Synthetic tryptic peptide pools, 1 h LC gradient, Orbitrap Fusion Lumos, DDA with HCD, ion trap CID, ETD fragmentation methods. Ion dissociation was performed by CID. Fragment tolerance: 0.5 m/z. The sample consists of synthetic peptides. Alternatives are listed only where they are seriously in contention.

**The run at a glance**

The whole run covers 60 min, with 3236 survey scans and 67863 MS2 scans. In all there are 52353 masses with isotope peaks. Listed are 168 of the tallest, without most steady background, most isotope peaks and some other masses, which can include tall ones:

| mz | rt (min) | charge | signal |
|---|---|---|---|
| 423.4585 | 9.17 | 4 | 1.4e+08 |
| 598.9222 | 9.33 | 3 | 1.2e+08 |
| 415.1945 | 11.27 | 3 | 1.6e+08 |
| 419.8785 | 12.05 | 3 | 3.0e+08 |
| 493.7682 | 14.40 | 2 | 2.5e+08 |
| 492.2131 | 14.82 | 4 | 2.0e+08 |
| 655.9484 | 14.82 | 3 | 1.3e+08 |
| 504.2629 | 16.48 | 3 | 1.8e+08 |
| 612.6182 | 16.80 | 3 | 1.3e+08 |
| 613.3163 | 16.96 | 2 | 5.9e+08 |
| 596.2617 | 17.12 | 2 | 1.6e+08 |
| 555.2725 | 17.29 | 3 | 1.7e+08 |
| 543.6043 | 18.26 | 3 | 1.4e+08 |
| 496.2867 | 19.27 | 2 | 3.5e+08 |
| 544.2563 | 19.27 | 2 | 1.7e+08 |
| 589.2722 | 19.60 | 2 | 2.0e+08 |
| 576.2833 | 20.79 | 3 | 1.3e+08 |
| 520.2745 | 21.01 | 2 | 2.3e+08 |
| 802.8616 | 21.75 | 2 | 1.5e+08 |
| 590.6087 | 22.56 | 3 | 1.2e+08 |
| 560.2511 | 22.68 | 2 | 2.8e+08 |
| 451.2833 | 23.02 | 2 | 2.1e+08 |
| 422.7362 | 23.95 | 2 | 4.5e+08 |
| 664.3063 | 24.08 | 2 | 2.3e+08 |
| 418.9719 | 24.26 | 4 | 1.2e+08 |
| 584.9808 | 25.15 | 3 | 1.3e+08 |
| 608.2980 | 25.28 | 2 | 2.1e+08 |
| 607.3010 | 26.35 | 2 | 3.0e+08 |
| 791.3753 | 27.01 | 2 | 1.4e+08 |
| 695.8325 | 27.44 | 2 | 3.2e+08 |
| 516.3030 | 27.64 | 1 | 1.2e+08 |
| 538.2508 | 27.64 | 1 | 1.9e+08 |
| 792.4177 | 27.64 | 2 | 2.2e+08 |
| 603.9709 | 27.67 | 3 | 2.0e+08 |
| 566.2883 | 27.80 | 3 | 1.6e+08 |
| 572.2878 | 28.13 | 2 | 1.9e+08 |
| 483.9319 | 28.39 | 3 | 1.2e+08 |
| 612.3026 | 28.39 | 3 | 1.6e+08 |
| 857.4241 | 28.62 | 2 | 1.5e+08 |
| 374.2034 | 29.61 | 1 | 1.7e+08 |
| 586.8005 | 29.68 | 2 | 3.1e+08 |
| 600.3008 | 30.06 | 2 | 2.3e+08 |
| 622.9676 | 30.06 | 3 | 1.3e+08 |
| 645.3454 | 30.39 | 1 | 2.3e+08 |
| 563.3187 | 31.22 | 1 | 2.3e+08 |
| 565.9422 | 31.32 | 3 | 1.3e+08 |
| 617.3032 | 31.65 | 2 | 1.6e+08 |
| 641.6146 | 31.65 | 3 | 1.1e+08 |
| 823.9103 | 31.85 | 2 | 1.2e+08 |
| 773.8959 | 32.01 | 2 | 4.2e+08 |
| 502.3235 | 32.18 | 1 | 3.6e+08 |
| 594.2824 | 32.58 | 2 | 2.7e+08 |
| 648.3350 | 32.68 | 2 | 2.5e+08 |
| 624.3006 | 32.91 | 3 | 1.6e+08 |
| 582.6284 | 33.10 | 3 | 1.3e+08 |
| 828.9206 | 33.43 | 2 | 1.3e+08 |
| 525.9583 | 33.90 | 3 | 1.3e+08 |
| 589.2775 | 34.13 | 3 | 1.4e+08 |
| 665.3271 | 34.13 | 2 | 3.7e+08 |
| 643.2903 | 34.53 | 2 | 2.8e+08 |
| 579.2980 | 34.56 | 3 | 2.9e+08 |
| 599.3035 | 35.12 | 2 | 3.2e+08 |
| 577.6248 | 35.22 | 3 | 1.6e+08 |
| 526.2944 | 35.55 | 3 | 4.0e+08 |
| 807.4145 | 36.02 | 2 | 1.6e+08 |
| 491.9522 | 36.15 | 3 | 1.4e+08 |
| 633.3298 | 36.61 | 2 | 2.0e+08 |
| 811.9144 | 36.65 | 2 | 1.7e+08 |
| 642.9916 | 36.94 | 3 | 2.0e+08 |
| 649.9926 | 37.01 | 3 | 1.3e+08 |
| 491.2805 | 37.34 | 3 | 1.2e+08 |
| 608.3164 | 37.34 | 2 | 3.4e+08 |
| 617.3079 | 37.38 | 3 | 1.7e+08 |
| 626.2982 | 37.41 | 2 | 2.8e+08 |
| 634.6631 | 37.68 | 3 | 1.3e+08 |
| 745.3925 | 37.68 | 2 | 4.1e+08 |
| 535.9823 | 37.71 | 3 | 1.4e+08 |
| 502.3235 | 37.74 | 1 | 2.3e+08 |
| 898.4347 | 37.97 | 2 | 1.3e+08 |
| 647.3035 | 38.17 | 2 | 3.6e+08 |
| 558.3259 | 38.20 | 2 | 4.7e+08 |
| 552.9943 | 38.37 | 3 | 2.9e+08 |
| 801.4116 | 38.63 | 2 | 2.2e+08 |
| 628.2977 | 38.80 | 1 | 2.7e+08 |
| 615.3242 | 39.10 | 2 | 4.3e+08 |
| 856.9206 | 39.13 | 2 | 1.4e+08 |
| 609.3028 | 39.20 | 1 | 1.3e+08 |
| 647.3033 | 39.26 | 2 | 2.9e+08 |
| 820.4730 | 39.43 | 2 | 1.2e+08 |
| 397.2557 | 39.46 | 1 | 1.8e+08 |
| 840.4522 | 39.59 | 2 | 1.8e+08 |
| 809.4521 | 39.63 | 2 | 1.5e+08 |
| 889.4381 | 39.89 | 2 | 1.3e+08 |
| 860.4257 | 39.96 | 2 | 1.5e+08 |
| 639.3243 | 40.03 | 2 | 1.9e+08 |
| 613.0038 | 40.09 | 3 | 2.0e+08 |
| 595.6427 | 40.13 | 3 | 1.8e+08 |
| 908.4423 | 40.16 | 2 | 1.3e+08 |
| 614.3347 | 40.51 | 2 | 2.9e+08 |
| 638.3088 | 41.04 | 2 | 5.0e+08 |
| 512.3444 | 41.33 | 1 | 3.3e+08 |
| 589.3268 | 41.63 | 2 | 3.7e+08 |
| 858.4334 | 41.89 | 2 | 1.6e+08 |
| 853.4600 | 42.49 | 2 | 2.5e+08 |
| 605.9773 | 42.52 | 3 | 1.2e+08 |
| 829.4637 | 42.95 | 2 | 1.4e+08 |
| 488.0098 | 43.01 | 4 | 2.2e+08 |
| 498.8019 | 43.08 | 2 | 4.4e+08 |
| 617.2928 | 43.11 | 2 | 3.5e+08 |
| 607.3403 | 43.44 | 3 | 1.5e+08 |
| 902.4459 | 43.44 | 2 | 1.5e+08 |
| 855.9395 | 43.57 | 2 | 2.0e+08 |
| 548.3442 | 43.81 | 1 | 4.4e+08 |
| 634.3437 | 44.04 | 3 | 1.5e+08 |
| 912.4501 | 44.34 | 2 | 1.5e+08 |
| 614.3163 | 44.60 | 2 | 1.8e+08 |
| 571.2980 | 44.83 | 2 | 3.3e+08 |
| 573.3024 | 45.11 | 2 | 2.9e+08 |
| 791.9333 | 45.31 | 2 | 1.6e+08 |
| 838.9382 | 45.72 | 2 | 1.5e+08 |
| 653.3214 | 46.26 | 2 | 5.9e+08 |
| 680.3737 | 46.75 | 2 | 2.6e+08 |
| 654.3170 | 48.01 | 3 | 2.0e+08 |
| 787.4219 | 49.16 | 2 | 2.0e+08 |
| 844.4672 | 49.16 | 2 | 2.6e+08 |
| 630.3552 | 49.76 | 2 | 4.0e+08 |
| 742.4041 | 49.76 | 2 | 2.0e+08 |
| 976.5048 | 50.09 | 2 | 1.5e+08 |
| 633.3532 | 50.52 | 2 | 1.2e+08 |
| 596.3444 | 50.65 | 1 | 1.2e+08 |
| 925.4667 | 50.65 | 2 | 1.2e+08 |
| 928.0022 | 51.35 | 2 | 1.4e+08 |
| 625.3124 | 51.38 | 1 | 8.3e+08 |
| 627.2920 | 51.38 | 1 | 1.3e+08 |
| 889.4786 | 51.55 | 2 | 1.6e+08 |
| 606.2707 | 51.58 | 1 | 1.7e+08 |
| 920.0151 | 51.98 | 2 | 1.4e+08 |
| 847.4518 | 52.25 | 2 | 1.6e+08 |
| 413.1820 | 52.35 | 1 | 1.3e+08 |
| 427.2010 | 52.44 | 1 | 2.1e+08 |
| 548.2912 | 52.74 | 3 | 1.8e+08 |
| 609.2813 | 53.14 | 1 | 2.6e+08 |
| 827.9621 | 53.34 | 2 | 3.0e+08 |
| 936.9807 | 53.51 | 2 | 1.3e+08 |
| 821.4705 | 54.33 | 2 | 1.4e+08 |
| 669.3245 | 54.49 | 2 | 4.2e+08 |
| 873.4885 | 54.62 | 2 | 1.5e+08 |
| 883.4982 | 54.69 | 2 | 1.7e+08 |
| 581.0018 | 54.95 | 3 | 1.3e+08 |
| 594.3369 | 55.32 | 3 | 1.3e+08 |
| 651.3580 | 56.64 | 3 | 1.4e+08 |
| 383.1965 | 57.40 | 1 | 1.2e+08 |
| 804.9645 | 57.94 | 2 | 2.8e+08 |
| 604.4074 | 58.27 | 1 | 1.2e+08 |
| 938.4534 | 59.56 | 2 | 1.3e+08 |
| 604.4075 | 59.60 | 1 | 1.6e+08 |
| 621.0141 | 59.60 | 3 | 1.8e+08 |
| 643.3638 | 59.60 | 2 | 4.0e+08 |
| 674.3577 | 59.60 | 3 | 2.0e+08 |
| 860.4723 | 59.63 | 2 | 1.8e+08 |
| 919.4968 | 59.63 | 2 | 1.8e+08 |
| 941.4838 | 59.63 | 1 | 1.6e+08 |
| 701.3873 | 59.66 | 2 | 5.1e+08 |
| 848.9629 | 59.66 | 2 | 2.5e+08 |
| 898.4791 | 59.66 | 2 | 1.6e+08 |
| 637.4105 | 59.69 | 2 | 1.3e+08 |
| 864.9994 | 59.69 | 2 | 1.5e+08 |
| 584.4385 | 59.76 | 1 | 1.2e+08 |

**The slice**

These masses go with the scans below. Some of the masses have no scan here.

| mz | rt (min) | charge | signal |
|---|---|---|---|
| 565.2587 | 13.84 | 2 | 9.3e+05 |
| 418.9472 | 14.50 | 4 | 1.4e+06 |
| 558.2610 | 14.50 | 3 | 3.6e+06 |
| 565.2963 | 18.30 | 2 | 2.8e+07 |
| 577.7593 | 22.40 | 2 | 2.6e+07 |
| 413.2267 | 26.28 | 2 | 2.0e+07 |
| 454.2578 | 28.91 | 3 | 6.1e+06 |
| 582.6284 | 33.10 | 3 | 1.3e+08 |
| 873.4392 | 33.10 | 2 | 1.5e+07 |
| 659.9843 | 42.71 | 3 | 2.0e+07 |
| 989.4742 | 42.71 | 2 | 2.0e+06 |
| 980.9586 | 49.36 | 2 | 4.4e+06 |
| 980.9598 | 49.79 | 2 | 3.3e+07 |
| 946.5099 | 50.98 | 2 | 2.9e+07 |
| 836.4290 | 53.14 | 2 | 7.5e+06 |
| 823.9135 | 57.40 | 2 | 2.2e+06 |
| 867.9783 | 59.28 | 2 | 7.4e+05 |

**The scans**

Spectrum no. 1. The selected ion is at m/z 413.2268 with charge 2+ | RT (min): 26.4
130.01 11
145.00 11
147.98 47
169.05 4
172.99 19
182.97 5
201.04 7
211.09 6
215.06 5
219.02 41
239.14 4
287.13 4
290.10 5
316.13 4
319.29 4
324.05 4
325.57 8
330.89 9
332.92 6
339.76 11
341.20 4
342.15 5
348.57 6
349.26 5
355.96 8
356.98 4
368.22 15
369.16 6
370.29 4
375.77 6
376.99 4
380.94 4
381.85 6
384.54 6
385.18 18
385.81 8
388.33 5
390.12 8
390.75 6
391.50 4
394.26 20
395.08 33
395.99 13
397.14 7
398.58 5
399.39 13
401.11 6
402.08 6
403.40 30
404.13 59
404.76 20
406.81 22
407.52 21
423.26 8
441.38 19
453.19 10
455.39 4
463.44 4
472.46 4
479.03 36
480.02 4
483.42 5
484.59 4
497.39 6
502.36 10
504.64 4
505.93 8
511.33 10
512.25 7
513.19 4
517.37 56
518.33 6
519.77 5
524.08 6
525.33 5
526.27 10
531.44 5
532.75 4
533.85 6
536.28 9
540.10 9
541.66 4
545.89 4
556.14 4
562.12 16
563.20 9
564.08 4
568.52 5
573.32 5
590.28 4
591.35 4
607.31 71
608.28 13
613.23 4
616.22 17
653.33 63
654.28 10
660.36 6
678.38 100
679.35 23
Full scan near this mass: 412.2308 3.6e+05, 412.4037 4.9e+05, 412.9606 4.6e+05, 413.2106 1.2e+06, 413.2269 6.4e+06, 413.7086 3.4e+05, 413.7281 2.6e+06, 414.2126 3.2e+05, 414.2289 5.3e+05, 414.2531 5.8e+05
Possible identities:
  TALHLAAE (prob. 99%)
Fragment ions: {"678.38": "b7", "607.31": "b6", "653.33": "y6", "404.13": "precursor-H2O^2", "147.98": "y1", "219.02": "y2", "679.35": "b7 isotope", "172.99": "b2", "385.18": "y4-H2O", "608.28": "b6 isotope", "130.01": "y1-H2O", "145.00": "a2", "654.28": "y6 isotope", "536.28": "b5", "540.10": "y5", "423.26": "b4", "201.04": "y2-H2O", "660.36": "b7-H2O", "290.10": "y3"}

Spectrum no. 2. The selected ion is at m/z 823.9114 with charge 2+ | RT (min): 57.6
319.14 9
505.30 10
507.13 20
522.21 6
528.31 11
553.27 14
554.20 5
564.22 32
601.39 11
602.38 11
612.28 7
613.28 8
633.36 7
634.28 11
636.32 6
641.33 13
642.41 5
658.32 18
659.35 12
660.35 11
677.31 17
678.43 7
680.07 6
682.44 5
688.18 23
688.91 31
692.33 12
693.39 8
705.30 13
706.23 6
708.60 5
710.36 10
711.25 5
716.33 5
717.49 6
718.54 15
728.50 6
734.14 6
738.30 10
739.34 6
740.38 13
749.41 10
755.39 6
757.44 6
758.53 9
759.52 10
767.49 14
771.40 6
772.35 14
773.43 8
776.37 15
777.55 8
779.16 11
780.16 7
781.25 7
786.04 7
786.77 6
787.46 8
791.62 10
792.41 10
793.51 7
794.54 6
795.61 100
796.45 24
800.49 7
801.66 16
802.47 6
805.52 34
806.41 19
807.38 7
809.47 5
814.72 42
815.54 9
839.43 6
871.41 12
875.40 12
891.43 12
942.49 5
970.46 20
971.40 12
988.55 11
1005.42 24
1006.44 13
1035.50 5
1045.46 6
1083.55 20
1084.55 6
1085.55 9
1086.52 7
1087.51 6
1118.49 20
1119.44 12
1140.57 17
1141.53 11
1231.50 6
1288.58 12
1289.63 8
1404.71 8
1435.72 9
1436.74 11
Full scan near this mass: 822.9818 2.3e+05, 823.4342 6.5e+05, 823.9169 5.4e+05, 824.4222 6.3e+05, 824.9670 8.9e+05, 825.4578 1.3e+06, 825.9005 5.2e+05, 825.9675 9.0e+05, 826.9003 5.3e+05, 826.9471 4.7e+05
Possible identities:
  MDLAEVIVVIGGC[Carbamidomethyl]DR (prob. 90%)
Fragment ions: {"814.72": "precursor-H2O^2", "564.22": "y5", "1083.55": "b10", "970.46": "b9", "507.13": "y4", "677.31": "y6", "1140.57": "b11", "776.37": "y7", "772.35": "b7", "641.33": "b6-H2O", "971.40": "b9 isotope", "871.41": "b8", "875.40": "y8", "1141.53": "b11 isotope", "988.55": "y9", "758.53": "y14^2", "777.55": "y7 isotope", "773.43": "b7 isotope", "678.43": "y6 isotope", "1084.55": "b10 isotope", "642.41": "b6-H2O isotope", "942.49": "a9"}

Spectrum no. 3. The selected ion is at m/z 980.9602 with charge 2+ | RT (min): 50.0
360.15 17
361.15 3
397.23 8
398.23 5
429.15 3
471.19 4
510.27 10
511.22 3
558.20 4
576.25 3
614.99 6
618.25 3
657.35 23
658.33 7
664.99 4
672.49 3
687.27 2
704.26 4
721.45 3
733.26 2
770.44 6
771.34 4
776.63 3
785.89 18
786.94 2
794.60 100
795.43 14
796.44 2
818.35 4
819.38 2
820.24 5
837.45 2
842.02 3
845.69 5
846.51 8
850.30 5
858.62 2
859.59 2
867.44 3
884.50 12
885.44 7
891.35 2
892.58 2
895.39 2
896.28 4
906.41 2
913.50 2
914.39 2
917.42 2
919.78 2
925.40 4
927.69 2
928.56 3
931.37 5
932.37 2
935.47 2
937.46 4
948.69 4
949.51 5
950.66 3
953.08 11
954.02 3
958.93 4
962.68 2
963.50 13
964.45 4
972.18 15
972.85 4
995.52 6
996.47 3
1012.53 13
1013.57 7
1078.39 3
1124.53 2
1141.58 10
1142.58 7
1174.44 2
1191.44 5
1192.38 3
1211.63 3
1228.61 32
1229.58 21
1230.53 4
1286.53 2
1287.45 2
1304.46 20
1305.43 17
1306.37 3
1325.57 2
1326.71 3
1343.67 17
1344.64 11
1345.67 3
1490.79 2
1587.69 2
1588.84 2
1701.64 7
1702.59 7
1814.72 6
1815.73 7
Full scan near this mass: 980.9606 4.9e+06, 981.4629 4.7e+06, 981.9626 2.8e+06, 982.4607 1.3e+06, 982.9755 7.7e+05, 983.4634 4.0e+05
Possible identities:
  C[Pyro-carbamidomethyl]TEPFDSEQNLFLHIK (prob. 70%)
  something else (prob. 30%)
Fragment ions: {"794.60": "y13^2", "1228.61": "y10", "657.35": "y5", "1229.58": "y10 isotope", "1304.46": "b11", "785.89": "y13-H2O^2 or y13-NH3^2", "1343.67": "y11", "1305.43": "b11 isotope", "972.18": "precursor-H2O^2", "1012.53": "y8", "884.50": "y7", "1344.64": "y11 isotope", "1141.58": "y9", "510.27": "y4", "397.23": "y3", "658.33": "y5 isotope", "1013.57": "y8 isotope", "1702.59": "b14 isotope", "1701.64": "b14", "1815.73": "b15 isotope", "885.44": "y7 isotope", "1142.58": "y9 isotope", "1814.72": "b15", "770.44": "y6", "995.52": "y8-NH3", "1191.44": "b10", "820.24": "b7", "471.19": "b4", "771.34": "y6 isotope", "511.22": "y4 isotope", "1326.71": "y11-NH3", "1192.38": "b10 isotope", "1211.63": "y10-NH3", "867.44": "y7-NH3", "996.47": "y8-NH3 isotope", "618.25": "b5", "1124.53": "y9-NH3", "733.26": "b6", "1587.69": "y13", "1174.44": "b10-NH3", "1490.79": "y12", "1588.84": "y13 isotope", "1287.45": "b11-NH3", "1286.53": "b11-H2O", "1325.57": "y11-H2O"}

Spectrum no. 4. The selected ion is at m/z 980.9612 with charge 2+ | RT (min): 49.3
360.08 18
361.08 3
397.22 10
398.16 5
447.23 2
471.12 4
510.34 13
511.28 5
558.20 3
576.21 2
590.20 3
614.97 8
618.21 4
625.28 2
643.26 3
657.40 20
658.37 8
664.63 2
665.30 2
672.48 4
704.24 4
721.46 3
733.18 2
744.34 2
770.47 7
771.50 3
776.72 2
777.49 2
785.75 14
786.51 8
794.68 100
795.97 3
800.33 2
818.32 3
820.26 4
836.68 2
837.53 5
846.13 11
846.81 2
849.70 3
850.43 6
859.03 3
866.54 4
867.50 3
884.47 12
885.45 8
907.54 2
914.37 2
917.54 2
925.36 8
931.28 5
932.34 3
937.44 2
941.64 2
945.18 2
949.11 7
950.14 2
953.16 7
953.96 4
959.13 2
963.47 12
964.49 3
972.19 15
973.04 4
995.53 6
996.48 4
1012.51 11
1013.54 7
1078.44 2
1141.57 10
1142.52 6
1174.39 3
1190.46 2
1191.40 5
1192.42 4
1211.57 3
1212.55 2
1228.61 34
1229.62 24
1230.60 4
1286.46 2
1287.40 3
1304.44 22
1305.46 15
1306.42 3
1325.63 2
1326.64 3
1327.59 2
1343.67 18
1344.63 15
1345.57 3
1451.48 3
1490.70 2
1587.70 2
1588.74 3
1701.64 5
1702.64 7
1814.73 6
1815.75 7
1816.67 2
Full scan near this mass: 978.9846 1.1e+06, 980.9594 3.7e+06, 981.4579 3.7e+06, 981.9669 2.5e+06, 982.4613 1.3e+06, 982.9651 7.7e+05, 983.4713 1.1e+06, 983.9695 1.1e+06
Possible identities:
  C[Pyro-carbamidomethyl]TEPFDSEQNLFLHIK (prob. 75%)
  something else (prob. 25%)
Fragment ions: {"794.68": "y13^2", "1228.61": "y10", "1229.62": "y10 isotope", "1304.44": "b11", "657.40": "y5", "1343.67": "y11", "972.19": "precursor-H2O^2", "1344.63": "y11 isotope", "1305.46": "b11 isotope", "510.34": "y4", "884.47": "y7", "1012.51": "y8", "1141.57": "y9", "397.22": "y3", "658.37": "y5 isotope", "885.45": "y7 isotope", "770.47": "y6", "1013.54": "y8 isotope", "1815.75": "b15 isotope", "995.53": "y8-NH3", "1814.73": "b15", "1142.52": "y9 isotope", "1191.40": "b10", "1701.64": "b14", "511.28": "y4 isotope", "931.28": "b8-H2O", "471.12": "b4", "820.26": "b7", "996.48": "y8-NH3 isotope", "618.21": "b5", "866.54": "y7-H2O", "1192.42": "b10 isotope", "771.50": "y6 isotope", "1326.64": "y11-NH3", "1287.40": "b11-NH3", "1211.57": "y10-NH3", "590.20": "a5", "1174.39": "b10-NH3", "1451.48": "b12", "1588.74": "y13 isotope", "932.34": "b8-H2O isotope", "1490.70": "y12", "1587.70": "y13", "1327.59": "y11-NH3 isotope", "733.18": "b6", "1212.55": "y10-NH3 isotope", "1286.46": "b11-H2O", "1325.63": "y11-H2O"}

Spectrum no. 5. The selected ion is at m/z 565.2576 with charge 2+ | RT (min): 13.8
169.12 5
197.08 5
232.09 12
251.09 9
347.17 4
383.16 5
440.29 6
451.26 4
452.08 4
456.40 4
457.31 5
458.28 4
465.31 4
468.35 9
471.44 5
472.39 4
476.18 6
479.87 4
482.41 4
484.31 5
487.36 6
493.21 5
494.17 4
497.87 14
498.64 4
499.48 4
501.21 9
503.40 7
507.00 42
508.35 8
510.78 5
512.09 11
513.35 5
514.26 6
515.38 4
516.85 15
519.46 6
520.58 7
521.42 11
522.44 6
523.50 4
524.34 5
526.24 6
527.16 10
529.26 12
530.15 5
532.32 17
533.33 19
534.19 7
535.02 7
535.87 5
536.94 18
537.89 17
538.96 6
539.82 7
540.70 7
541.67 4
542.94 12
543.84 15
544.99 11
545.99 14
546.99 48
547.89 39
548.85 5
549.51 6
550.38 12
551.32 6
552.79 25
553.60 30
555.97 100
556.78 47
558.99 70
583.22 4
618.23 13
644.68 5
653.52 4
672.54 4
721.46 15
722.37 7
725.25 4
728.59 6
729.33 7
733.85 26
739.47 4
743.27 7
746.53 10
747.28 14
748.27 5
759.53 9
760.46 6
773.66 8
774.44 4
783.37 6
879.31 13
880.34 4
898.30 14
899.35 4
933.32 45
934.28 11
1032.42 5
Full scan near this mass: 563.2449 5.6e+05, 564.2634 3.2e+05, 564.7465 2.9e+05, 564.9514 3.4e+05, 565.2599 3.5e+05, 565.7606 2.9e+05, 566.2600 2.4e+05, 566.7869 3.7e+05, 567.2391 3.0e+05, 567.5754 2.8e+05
Possible identities:
  PVGEEAAEDGR (prob. 99%)
Fragment ions: {"555.97": "precursor-H2O^2", "546.99": "y5", "933.32": "y9", "516.85": "y10^2", "747.28": "y7", "898.30": "b9", "618.23": "y6", "232.09": "y2", "934.28": "y9 isotope", "512.09": "b5", "729.33": "y7-H2O", "783.37": "b8", "476.18": "y4", "383.16": "b4", "197.08": "b2", "748.27": "y7 isotope", "169.12": "a2", "1032.42": "y10", "899.35": "b9 isotope", "347.17": "y3", "583.22": "b6"}

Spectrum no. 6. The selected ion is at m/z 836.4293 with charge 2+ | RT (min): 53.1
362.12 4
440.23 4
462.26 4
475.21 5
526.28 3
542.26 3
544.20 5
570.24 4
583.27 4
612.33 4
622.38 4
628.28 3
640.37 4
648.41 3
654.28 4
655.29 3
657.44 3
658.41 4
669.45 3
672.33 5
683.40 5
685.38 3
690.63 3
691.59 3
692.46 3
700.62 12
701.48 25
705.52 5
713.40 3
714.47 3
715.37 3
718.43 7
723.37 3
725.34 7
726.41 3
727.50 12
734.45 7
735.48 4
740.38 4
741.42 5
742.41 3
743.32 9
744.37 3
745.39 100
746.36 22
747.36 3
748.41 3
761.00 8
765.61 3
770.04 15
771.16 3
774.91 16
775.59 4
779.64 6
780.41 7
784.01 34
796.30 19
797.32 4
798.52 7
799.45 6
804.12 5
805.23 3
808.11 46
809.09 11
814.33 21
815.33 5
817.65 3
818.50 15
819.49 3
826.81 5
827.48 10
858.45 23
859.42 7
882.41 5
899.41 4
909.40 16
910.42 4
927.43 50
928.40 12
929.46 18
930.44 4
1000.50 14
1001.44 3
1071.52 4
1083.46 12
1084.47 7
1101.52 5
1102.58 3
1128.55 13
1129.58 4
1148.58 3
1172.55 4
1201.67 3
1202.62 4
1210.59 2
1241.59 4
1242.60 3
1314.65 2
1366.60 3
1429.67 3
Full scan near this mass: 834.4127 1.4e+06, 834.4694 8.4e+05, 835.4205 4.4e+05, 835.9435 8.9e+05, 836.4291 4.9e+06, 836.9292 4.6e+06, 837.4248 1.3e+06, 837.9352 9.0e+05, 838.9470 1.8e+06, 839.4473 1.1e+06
Possible identities:
  EDLWGAAALPWRSLS (prob. 99%)
Fragment ions: {"745.39": "y6", "927.43": "b9", "784.01": "b14^2", "858.45": "y7", "746.36": "y6 isotope", "814.33": "b8", "796.30": "b8-H2O", "929.46": "y8", "909.40": "b9-H2O", "1000.50": "y9", "1128.55": "y11", "727.50": "b13^2 or y6-H2O", "928.40": "b9 isotope", "827.48": "precursor-H2O^2", "743.32": "b7", "725.34": "b7-H2O", "859.42": "y7 isotope", "815.33": "b8 isotope", "544.20": "b4", "672.33": "b6", "1071.52": "y10", "930.44": "y8 isotope", "797.32": "b8-H2O isotope", "899.41": "a9", "654.28": "b6-H2O", "462.26": "y4", "583.27": "b5-H2O", "910.42": "b9-H2O isotope", "1129.58": "y11 isotope", "1001.44": "y9 isotope", "648.41": "y5", "1366.60": "b12", "526.28": "b4-H2O", "744.37": "b7 isotope", "726.41": "b7-H2O isotope", "1314.65": "y12", "1210.59": "b11"}

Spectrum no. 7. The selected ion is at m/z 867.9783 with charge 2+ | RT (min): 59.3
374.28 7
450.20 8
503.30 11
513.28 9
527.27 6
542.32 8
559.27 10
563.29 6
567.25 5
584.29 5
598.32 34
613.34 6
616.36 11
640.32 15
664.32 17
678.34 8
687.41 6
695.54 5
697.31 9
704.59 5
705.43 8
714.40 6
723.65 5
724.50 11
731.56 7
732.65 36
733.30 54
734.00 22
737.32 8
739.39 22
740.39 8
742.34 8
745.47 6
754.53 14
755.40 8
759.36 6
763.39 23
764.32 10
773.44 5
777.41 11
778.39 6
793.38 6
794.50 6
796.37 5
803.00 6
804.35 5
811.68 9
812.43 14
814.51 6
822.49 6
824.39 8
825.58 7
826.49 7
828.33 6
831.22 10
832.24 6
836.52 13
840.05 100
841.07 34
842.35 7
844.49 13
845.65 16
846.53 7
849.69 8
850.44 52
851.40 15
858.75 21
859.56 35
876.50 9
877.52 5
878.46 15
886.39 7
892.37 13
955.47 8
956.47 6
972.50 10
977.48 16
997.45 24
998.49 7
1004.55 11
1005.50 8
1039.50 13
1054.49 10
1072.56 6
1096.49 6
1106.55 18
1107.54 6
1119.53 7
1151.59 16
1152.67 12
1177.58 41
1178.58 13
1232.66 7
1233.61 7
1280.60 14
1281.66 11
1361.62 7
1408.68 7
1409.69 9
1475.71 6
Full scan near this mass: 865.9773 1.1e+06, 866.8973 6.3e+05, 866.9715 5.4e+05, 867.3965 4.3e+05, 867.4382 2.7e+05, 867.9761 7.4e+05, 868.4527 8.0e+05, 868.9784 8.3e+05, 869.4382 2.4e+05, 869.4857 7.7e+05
Possible identities:
  NLVQEFQIFLENLK (prob. 99%)
Fragment ions: {"598.32": "y5-H2O", "763.39": "y6", "1151.59": "y9", "1280.60": "y10", "754.53": "y12^2", "1152.67": "y9 isotope", "616.36": "y5", "1004.55": "y8", "1281.66": "y10 isotope", "503.30": "y4", "972.50": "b8", "764.32": "y6 isotope", "876.50": "y7", "955.47": "b8-NH3", "1005.50": "y8 isotope", "842.35": "b7-NH3", "1232.66": "b10", "374.28": "y3", "1361.62": "b11", "1233.61": "b10 isotope", "1119.53": "b9", "1408.68": "y11", "714.40": "b6-NH3", "956.47": "b8-NH3 isotope", "1475.71": "b12", "584.29": "b5", "877.52": "y7 isotope", "567.25": "b5-NH3"}

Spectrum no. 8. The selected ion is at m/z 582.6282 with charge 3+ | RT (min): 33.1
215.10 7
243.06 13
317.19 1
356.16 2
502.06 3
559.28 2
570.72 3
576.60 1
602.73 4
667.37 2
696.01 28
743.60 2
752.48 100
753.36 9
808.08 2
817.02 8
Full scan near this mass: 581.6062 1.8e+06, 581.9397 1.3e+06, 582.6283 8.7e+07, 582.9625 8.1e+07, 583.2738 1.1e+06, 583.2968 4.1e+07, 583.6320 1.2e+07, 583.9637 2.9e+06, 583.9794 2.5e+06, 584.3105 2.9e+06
Possible identities:
  LELGESGHQYLSDGLK (prob. 99%)
Fragment ions: {"752.48": "y14^2", "696.01": "y13^2", "243.06": "b2", "817.02": "y15^2", "215.10": "a2", "602.73": "y11^2", "667.37": "y12^2", "808.08": "y15-H2O^2", "356.16": "b3", "317.19": "y3"}

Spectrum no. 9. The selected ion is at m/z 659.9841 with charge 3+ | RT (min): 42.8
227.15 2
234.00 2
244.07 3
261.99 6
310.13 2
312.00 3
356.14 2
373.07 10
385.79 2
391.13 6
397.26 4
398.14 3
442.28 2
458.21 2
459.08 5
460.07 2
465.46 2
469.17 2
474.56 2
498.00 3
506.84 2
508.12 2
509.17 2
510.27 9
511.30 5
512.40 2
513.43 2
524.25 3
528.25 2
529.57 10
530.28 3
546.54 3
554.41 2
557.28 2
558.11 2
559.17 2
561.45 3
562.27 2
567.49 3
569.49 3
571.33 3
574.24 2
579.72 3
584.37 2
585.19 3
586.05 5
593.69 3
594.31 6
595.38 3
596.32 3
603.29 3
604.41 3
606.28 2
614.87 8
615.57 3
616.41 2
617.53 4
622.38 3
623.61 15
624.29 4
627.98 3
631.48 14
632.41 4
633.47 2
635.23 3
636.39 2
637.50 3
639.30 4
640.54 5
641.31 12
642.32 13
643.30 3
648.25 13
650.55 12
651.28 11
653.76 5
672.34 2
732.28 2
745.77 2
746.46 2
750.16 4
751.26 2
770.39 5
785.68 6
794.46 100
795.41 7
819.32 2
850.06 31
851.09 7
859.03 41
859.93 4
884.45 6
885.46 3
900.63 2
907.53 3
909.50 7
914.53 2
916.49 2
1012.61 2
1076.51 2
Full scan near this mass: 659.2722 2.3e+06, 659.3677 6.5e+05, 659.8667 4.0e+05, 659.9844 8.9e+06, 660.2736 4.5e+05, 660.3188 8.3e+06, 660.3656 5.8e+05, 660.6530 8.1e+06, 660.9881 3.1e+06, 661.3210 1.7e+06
Possible identities:
  C[Carbamidomethyl]TEPFDSEQNLFLHIK (prob. 99%)
Fragment ions: {"794.46": "y13^2", "859.03": "y14^2", "850.06": "y14-H2O^2", "373.07": "b3-H2O", "510.27": "y4", "261.99": "b2", "391.13": "b3", "884.45": "y7", "770.39": "y6", "750.16": "b6", "397.26": "y3", "635.23": "b5", "885.46": "y7 isotope", "234.00": "a2", "1012.61": "y8", "751.26": "b6 isotope"}

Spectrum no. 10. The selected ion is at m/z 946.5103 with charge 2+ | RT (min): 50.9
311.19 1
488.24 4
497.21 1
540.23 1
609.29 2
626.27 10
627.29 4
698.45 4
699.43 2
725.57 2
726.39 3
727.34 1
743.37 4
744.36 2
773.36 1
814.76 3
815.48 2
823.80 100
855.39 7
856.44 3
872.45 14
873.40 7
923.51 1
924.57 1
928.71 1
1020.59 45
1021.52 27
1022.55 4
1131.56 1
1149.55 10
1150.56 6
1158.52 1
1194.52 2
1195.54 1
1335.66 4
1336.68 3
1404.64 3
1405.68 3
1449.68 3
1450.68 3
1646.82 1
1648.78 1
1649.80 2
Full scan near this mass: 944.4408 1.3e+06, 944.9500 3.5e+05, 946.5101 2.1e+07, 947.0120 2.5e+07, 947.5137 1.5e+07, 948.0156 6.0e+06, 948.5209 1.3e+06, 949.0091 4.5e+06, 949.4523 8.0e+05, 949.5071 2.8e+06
Possible identities:
  FVPVNWEPPQPLPFPK (prob. 99%)
Fragment ions: {"823.80": "y14^2", "1020.59": "y9", "1021.52": "y9 isotope", "872.45": "b7", "1149.55": "y10", "873.40": "b7 isotope", "855.39": "b7-NH3", "1150.56": "y10 isotope", "698.45": "y6", "1335.66": "y11", "743.37": "b6", "488.24": "y4", "1336.68": "y11 isotope", "1449.68": "y12", "1450.68": "y12 isotope", "1404.64": "b12", "856.44": "b7-NH3 isotope", "726.39": "b6-NH3", "1405.68": "b12 isotope", "1194.52": "b10", "744.36": "b6 isotope", "699.43": "y6 isotope", "1195.54": "b10 isotope", "1648.78": "b14", "540.23": "b5-NH3", "1131.56": "y10-H2O", "727.34": "b6-NH3 isotope"}

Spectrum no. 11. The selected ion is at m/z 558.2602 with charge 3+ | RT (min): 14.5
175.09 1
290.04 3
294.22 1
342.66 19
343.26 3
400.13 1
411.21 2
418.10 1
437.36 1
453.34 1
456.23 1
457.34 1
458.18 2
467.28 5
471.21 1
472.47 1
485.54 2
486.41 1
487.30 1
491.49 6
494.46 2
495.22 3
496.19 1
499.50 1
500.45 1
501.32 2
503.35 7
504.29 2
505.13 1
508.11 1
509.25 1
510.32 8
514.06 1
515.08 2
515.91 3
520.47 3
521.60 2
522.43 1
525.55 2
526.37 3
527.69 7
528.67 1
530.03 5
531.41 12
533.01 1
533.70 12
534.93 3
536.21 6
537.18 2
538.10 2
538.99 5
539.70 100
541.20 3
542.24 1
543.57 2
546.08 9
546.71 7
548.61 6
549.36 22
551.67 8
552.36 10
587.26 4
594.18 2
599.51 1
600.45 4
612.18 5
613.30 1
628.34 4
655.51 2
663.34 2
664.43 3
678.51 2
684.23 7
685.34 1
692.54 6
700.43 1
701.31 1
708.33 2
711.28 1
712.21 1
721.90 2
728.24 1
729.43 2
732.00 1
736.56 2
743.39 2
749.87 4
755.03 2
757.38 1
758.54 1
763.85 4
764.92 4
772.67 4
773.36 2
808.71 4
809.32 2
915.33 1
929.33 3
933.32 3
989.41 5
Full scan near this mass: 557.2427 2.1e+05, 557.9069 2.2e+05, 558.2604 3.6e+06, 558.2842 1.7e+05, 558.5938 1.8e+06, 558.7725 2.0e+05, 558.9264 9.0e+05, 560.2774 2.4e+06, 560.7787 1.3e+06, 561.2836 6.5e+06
Possible identities:
  ISGSEGHPSHPPAEDR (prob. 99%)
Fragment ions: {"342.66": "y6^2", "531.41": "b6", "552.36": "precursor-H2O^3", "684.23": "y6", "989.41": "b10", "749.87": "b15^2", "600.45": "y11^2", "587.26": "y5", "290.04": "y2", "685.34": "y6 isotope"}

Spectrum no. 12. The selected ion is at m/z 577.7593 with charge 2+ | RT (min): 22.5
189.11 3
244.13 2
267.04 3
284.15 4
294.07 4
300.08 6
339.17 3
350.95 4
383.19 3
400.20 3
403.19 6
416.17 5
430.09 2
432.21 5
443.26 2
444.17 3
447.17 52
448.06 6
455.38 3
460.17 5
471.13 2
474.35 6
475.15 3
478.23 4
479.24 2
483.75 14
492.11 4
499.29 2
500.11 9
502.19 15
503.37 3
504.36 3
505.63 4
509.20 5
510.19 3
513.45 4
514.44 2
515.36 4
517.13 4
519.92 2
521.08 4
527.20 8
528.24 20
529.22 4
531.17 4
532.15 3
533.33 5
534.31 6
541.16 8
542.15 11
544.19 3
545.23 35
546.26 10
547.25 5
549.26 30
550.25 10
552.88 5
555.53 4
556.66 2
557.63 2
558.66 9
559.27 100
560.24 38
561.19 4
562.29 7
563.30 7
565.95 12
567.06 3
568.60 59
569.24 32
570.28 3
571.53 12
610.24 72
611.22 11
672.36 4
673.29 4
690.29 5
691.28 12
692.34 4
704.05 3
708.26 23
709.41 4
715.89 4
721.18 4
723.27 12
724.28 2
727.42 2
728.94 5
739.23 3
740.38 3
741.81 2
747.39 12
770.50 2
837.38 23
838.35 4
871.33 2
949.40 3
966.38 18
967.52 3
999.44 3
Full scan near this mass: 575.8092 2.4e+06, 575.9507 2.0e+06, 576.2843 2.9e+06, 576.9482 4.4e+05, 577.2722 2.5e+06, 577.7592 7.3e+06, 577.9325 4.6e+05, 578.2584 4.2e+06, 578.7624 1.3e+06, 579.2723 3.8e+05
Possible identities:
  STENLYYQH (prob. 99%)
Fragment ions: {"610.24": "y4", "568.60": "precursor-H2O^2", "447.17": "y3", "545.23": "b5", "837.38": "y6", "708.26": "b6", "528.24": "b5-NH3", "966.38": "y7", "483.75": "y7^2", "723.27": "y5", "691.28": "b6-NH3", "611.22": "y4 isotope", "546.26": "b5 isotope", "527.20": "b5-H2O", "300.08": "b3-H2O", "448.06": "y3 isotope", "432.21": "b4", "690.29": "b6-H2O", "529.22": "b5-NH3 isotope", "284.15": "y2", "838.35": "y6 isotope", "692.34": "b6-NH3 isotope", "709.41": "b6 isotope", "967.52": "y7 isotope", "999.44": "b8", "267.04": "y2-NH3", "189.11": "b2", "949.40": "y7-NH3", "724.28": "y5 isotope", "871.33": "b7"}

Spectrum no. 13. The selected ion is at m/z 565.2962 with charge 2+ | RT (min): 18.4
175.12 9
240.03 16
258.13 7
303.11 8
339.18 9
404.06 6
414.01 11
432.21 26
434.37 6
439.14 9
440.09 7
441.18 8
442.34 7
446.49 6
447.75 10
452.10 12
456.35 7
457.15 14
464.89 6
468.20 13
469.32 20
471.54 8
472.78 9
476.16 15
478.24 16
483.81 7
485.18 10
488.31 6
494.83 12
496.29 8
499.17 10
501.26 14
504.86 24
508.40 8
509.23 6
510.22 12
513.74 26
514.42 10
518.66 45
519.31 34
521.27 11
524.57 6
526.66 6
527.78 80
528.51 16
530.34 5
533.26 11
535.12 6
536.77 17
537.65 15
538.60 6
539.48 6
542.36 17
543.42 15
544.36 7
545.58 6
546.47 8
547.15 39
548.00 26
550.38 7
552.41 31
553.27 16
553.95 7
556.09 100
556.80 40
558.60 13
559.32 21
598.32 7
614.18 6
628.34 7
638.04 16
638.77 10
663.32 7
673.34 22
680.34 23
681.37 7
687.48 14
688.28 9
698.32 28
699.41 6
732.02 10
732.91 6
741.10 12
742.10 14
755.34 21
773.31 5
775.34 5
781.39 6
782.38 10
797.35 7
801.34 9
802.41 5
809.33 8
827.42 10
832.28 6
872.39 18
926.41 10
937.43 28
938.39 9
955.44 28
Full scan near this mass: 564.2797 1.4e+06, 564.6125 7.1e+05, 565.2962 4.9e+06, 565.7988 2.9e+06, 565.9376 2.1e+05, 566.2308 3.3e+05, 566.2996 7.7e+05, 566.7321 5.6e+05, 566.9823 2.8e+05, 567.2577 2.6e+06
Possible identities:
  EKAQLQEQVG (prob. 99%)
Fragment ions: {"556.09": "precursor-H2O^2", "527.78": "b9^2", "698.32": "b6", "955.44": "b8", "937.43": "b8-H2O", "432.21": "y4", "680.34": "b6-H2O", "673.34": "y6", "872.39": "y8", "240.03": "b2-H2O", "457.15": "b4", "827.42": "b7", "175.12": "y2", "439.14": "b4-H2O", "801.34": "y7", "809.33": "b7-H2O", "303.11": "y3", "258.13": "b2", "699.41": "b6 isotope", "802.41": "y7 isotope"}

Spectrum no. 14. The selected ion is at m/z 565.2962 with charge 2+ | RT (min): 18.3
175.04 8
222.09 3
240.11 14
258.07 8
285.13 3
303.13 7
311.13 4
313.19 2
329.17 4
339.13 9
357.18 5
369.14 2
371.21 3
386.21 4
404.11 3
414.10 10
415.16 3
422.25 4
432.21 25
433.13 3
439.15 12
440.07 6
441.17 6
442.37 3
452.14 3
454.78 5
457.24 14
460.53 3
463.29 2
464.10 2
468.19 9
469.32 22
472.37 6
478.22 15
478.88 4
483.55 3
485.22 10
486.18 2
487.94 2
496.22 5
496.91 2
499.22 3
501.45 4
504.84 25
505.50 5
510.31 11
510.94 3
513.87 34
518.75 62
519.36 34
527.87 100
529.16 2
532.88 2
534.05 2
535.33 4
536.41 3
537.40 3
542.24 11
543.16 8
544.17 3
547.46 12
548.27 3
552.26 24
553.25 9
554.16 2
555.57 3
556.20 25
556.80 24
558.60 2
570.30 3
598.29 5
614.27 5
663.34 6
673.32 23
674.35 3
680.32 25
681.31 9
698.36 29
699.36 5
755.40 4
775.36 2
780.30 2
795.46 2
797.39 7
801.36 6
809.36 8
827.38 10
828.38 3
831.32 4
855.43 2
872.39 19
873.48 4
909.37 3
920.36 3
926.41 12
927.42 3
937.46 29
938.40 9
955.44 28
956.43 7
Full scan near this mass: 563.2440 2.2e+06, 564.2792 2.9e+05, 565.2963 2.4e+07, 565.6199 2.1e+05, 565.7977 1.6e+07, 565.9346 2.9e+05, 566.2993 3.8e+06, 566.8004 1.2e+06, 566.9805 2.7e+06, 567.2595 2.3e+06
Same precursor as scan 13 and at about the same time. Recurring here: scan 13's b8, b9^2, y2, y3, y4, y6, y7 and y8.
Possible identities:
  EKAQLQEQVG (prob. 99%)
Fragment ions: {"527.87": "b9^2", "518.75": "b9-H2O^2", "937.46": "b8-H2O", "698.36": "b6", "955.44": "b8", "556.20": "precursor-H2O^2", "680.32": "b6-H2O", "432.21": "y4", "552.26": "b5-H2O", "673.32": "y6", "872.39": "y8", "478.22": "b8^2", "457.24": "b4", "240.11": "b2-H2O", "439.15": "b4-H2O", "542.24": "y5-H2O", "827.38": "b7", "414.10": "y4-H2O or b7^2", "809.36": "b7-H2O", "258.07": "b2", "175.04": "y2", "303.13": "y3", "956.43": "b8 isotope", "801.36": "y7", "699.36": "b6 isotope", "311.13": "b3-H2O", "329.17": "b3", "873.48": "y8 isotope", "570.30": "b5", "674.35": "y6 isotope", "285.13": "y3-H2O", "433.13": "y4 isotope", "828.38": "b7 isotope", "855.43": "y8-NH3"}

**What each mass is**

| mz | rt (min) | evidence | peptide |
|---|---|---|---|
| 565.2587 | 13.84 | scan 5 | PVGEEAAEDGR |
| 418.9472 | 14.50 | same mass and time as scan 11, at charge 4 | ISGSEGHPSHPPAEDR |
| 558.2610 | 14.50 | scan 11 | ISGSEGHPSHPPAEDR |
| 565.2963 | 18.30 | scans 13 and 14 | EKAQLQEQVG |
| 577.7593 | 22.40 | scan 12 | STENLYYQH |
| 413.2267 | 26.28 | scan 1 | TALHLAAE |
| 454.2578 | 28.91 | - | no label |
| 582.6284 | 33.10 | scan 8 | LELGESGHQYLSDGLK |
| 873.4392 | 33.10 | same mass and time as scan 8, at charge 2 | LELGESGHQYLSDGLK |
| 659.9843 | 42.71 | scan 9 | C[Carbamidomethyl]TEPFDSEQNLFLHIK |
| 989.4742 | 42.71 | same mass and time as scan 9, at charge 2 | C[Carbamidomethyl]TEPFDSEQNLFLHIK |
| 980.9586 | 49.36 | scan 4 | C[Pyro-carbamidomethyl]TEPFDSEQNLFLHIK (uncertain) |
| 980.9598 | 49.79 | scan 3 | C[Pyro-carbamidomethyl]TEPFDSEQNLFLHIK (uncertain) |
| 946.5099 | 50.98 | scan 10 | FVPVNWEPPQPLPFPK |
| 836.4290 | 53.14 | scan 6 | EDLWGAAALPWRSLS |
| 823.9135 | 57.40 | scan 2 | MDLAEVIVVIGGC[Carbamidomethyl]DR |
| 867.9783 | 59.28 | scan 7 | NLVQEFQIFLENLK |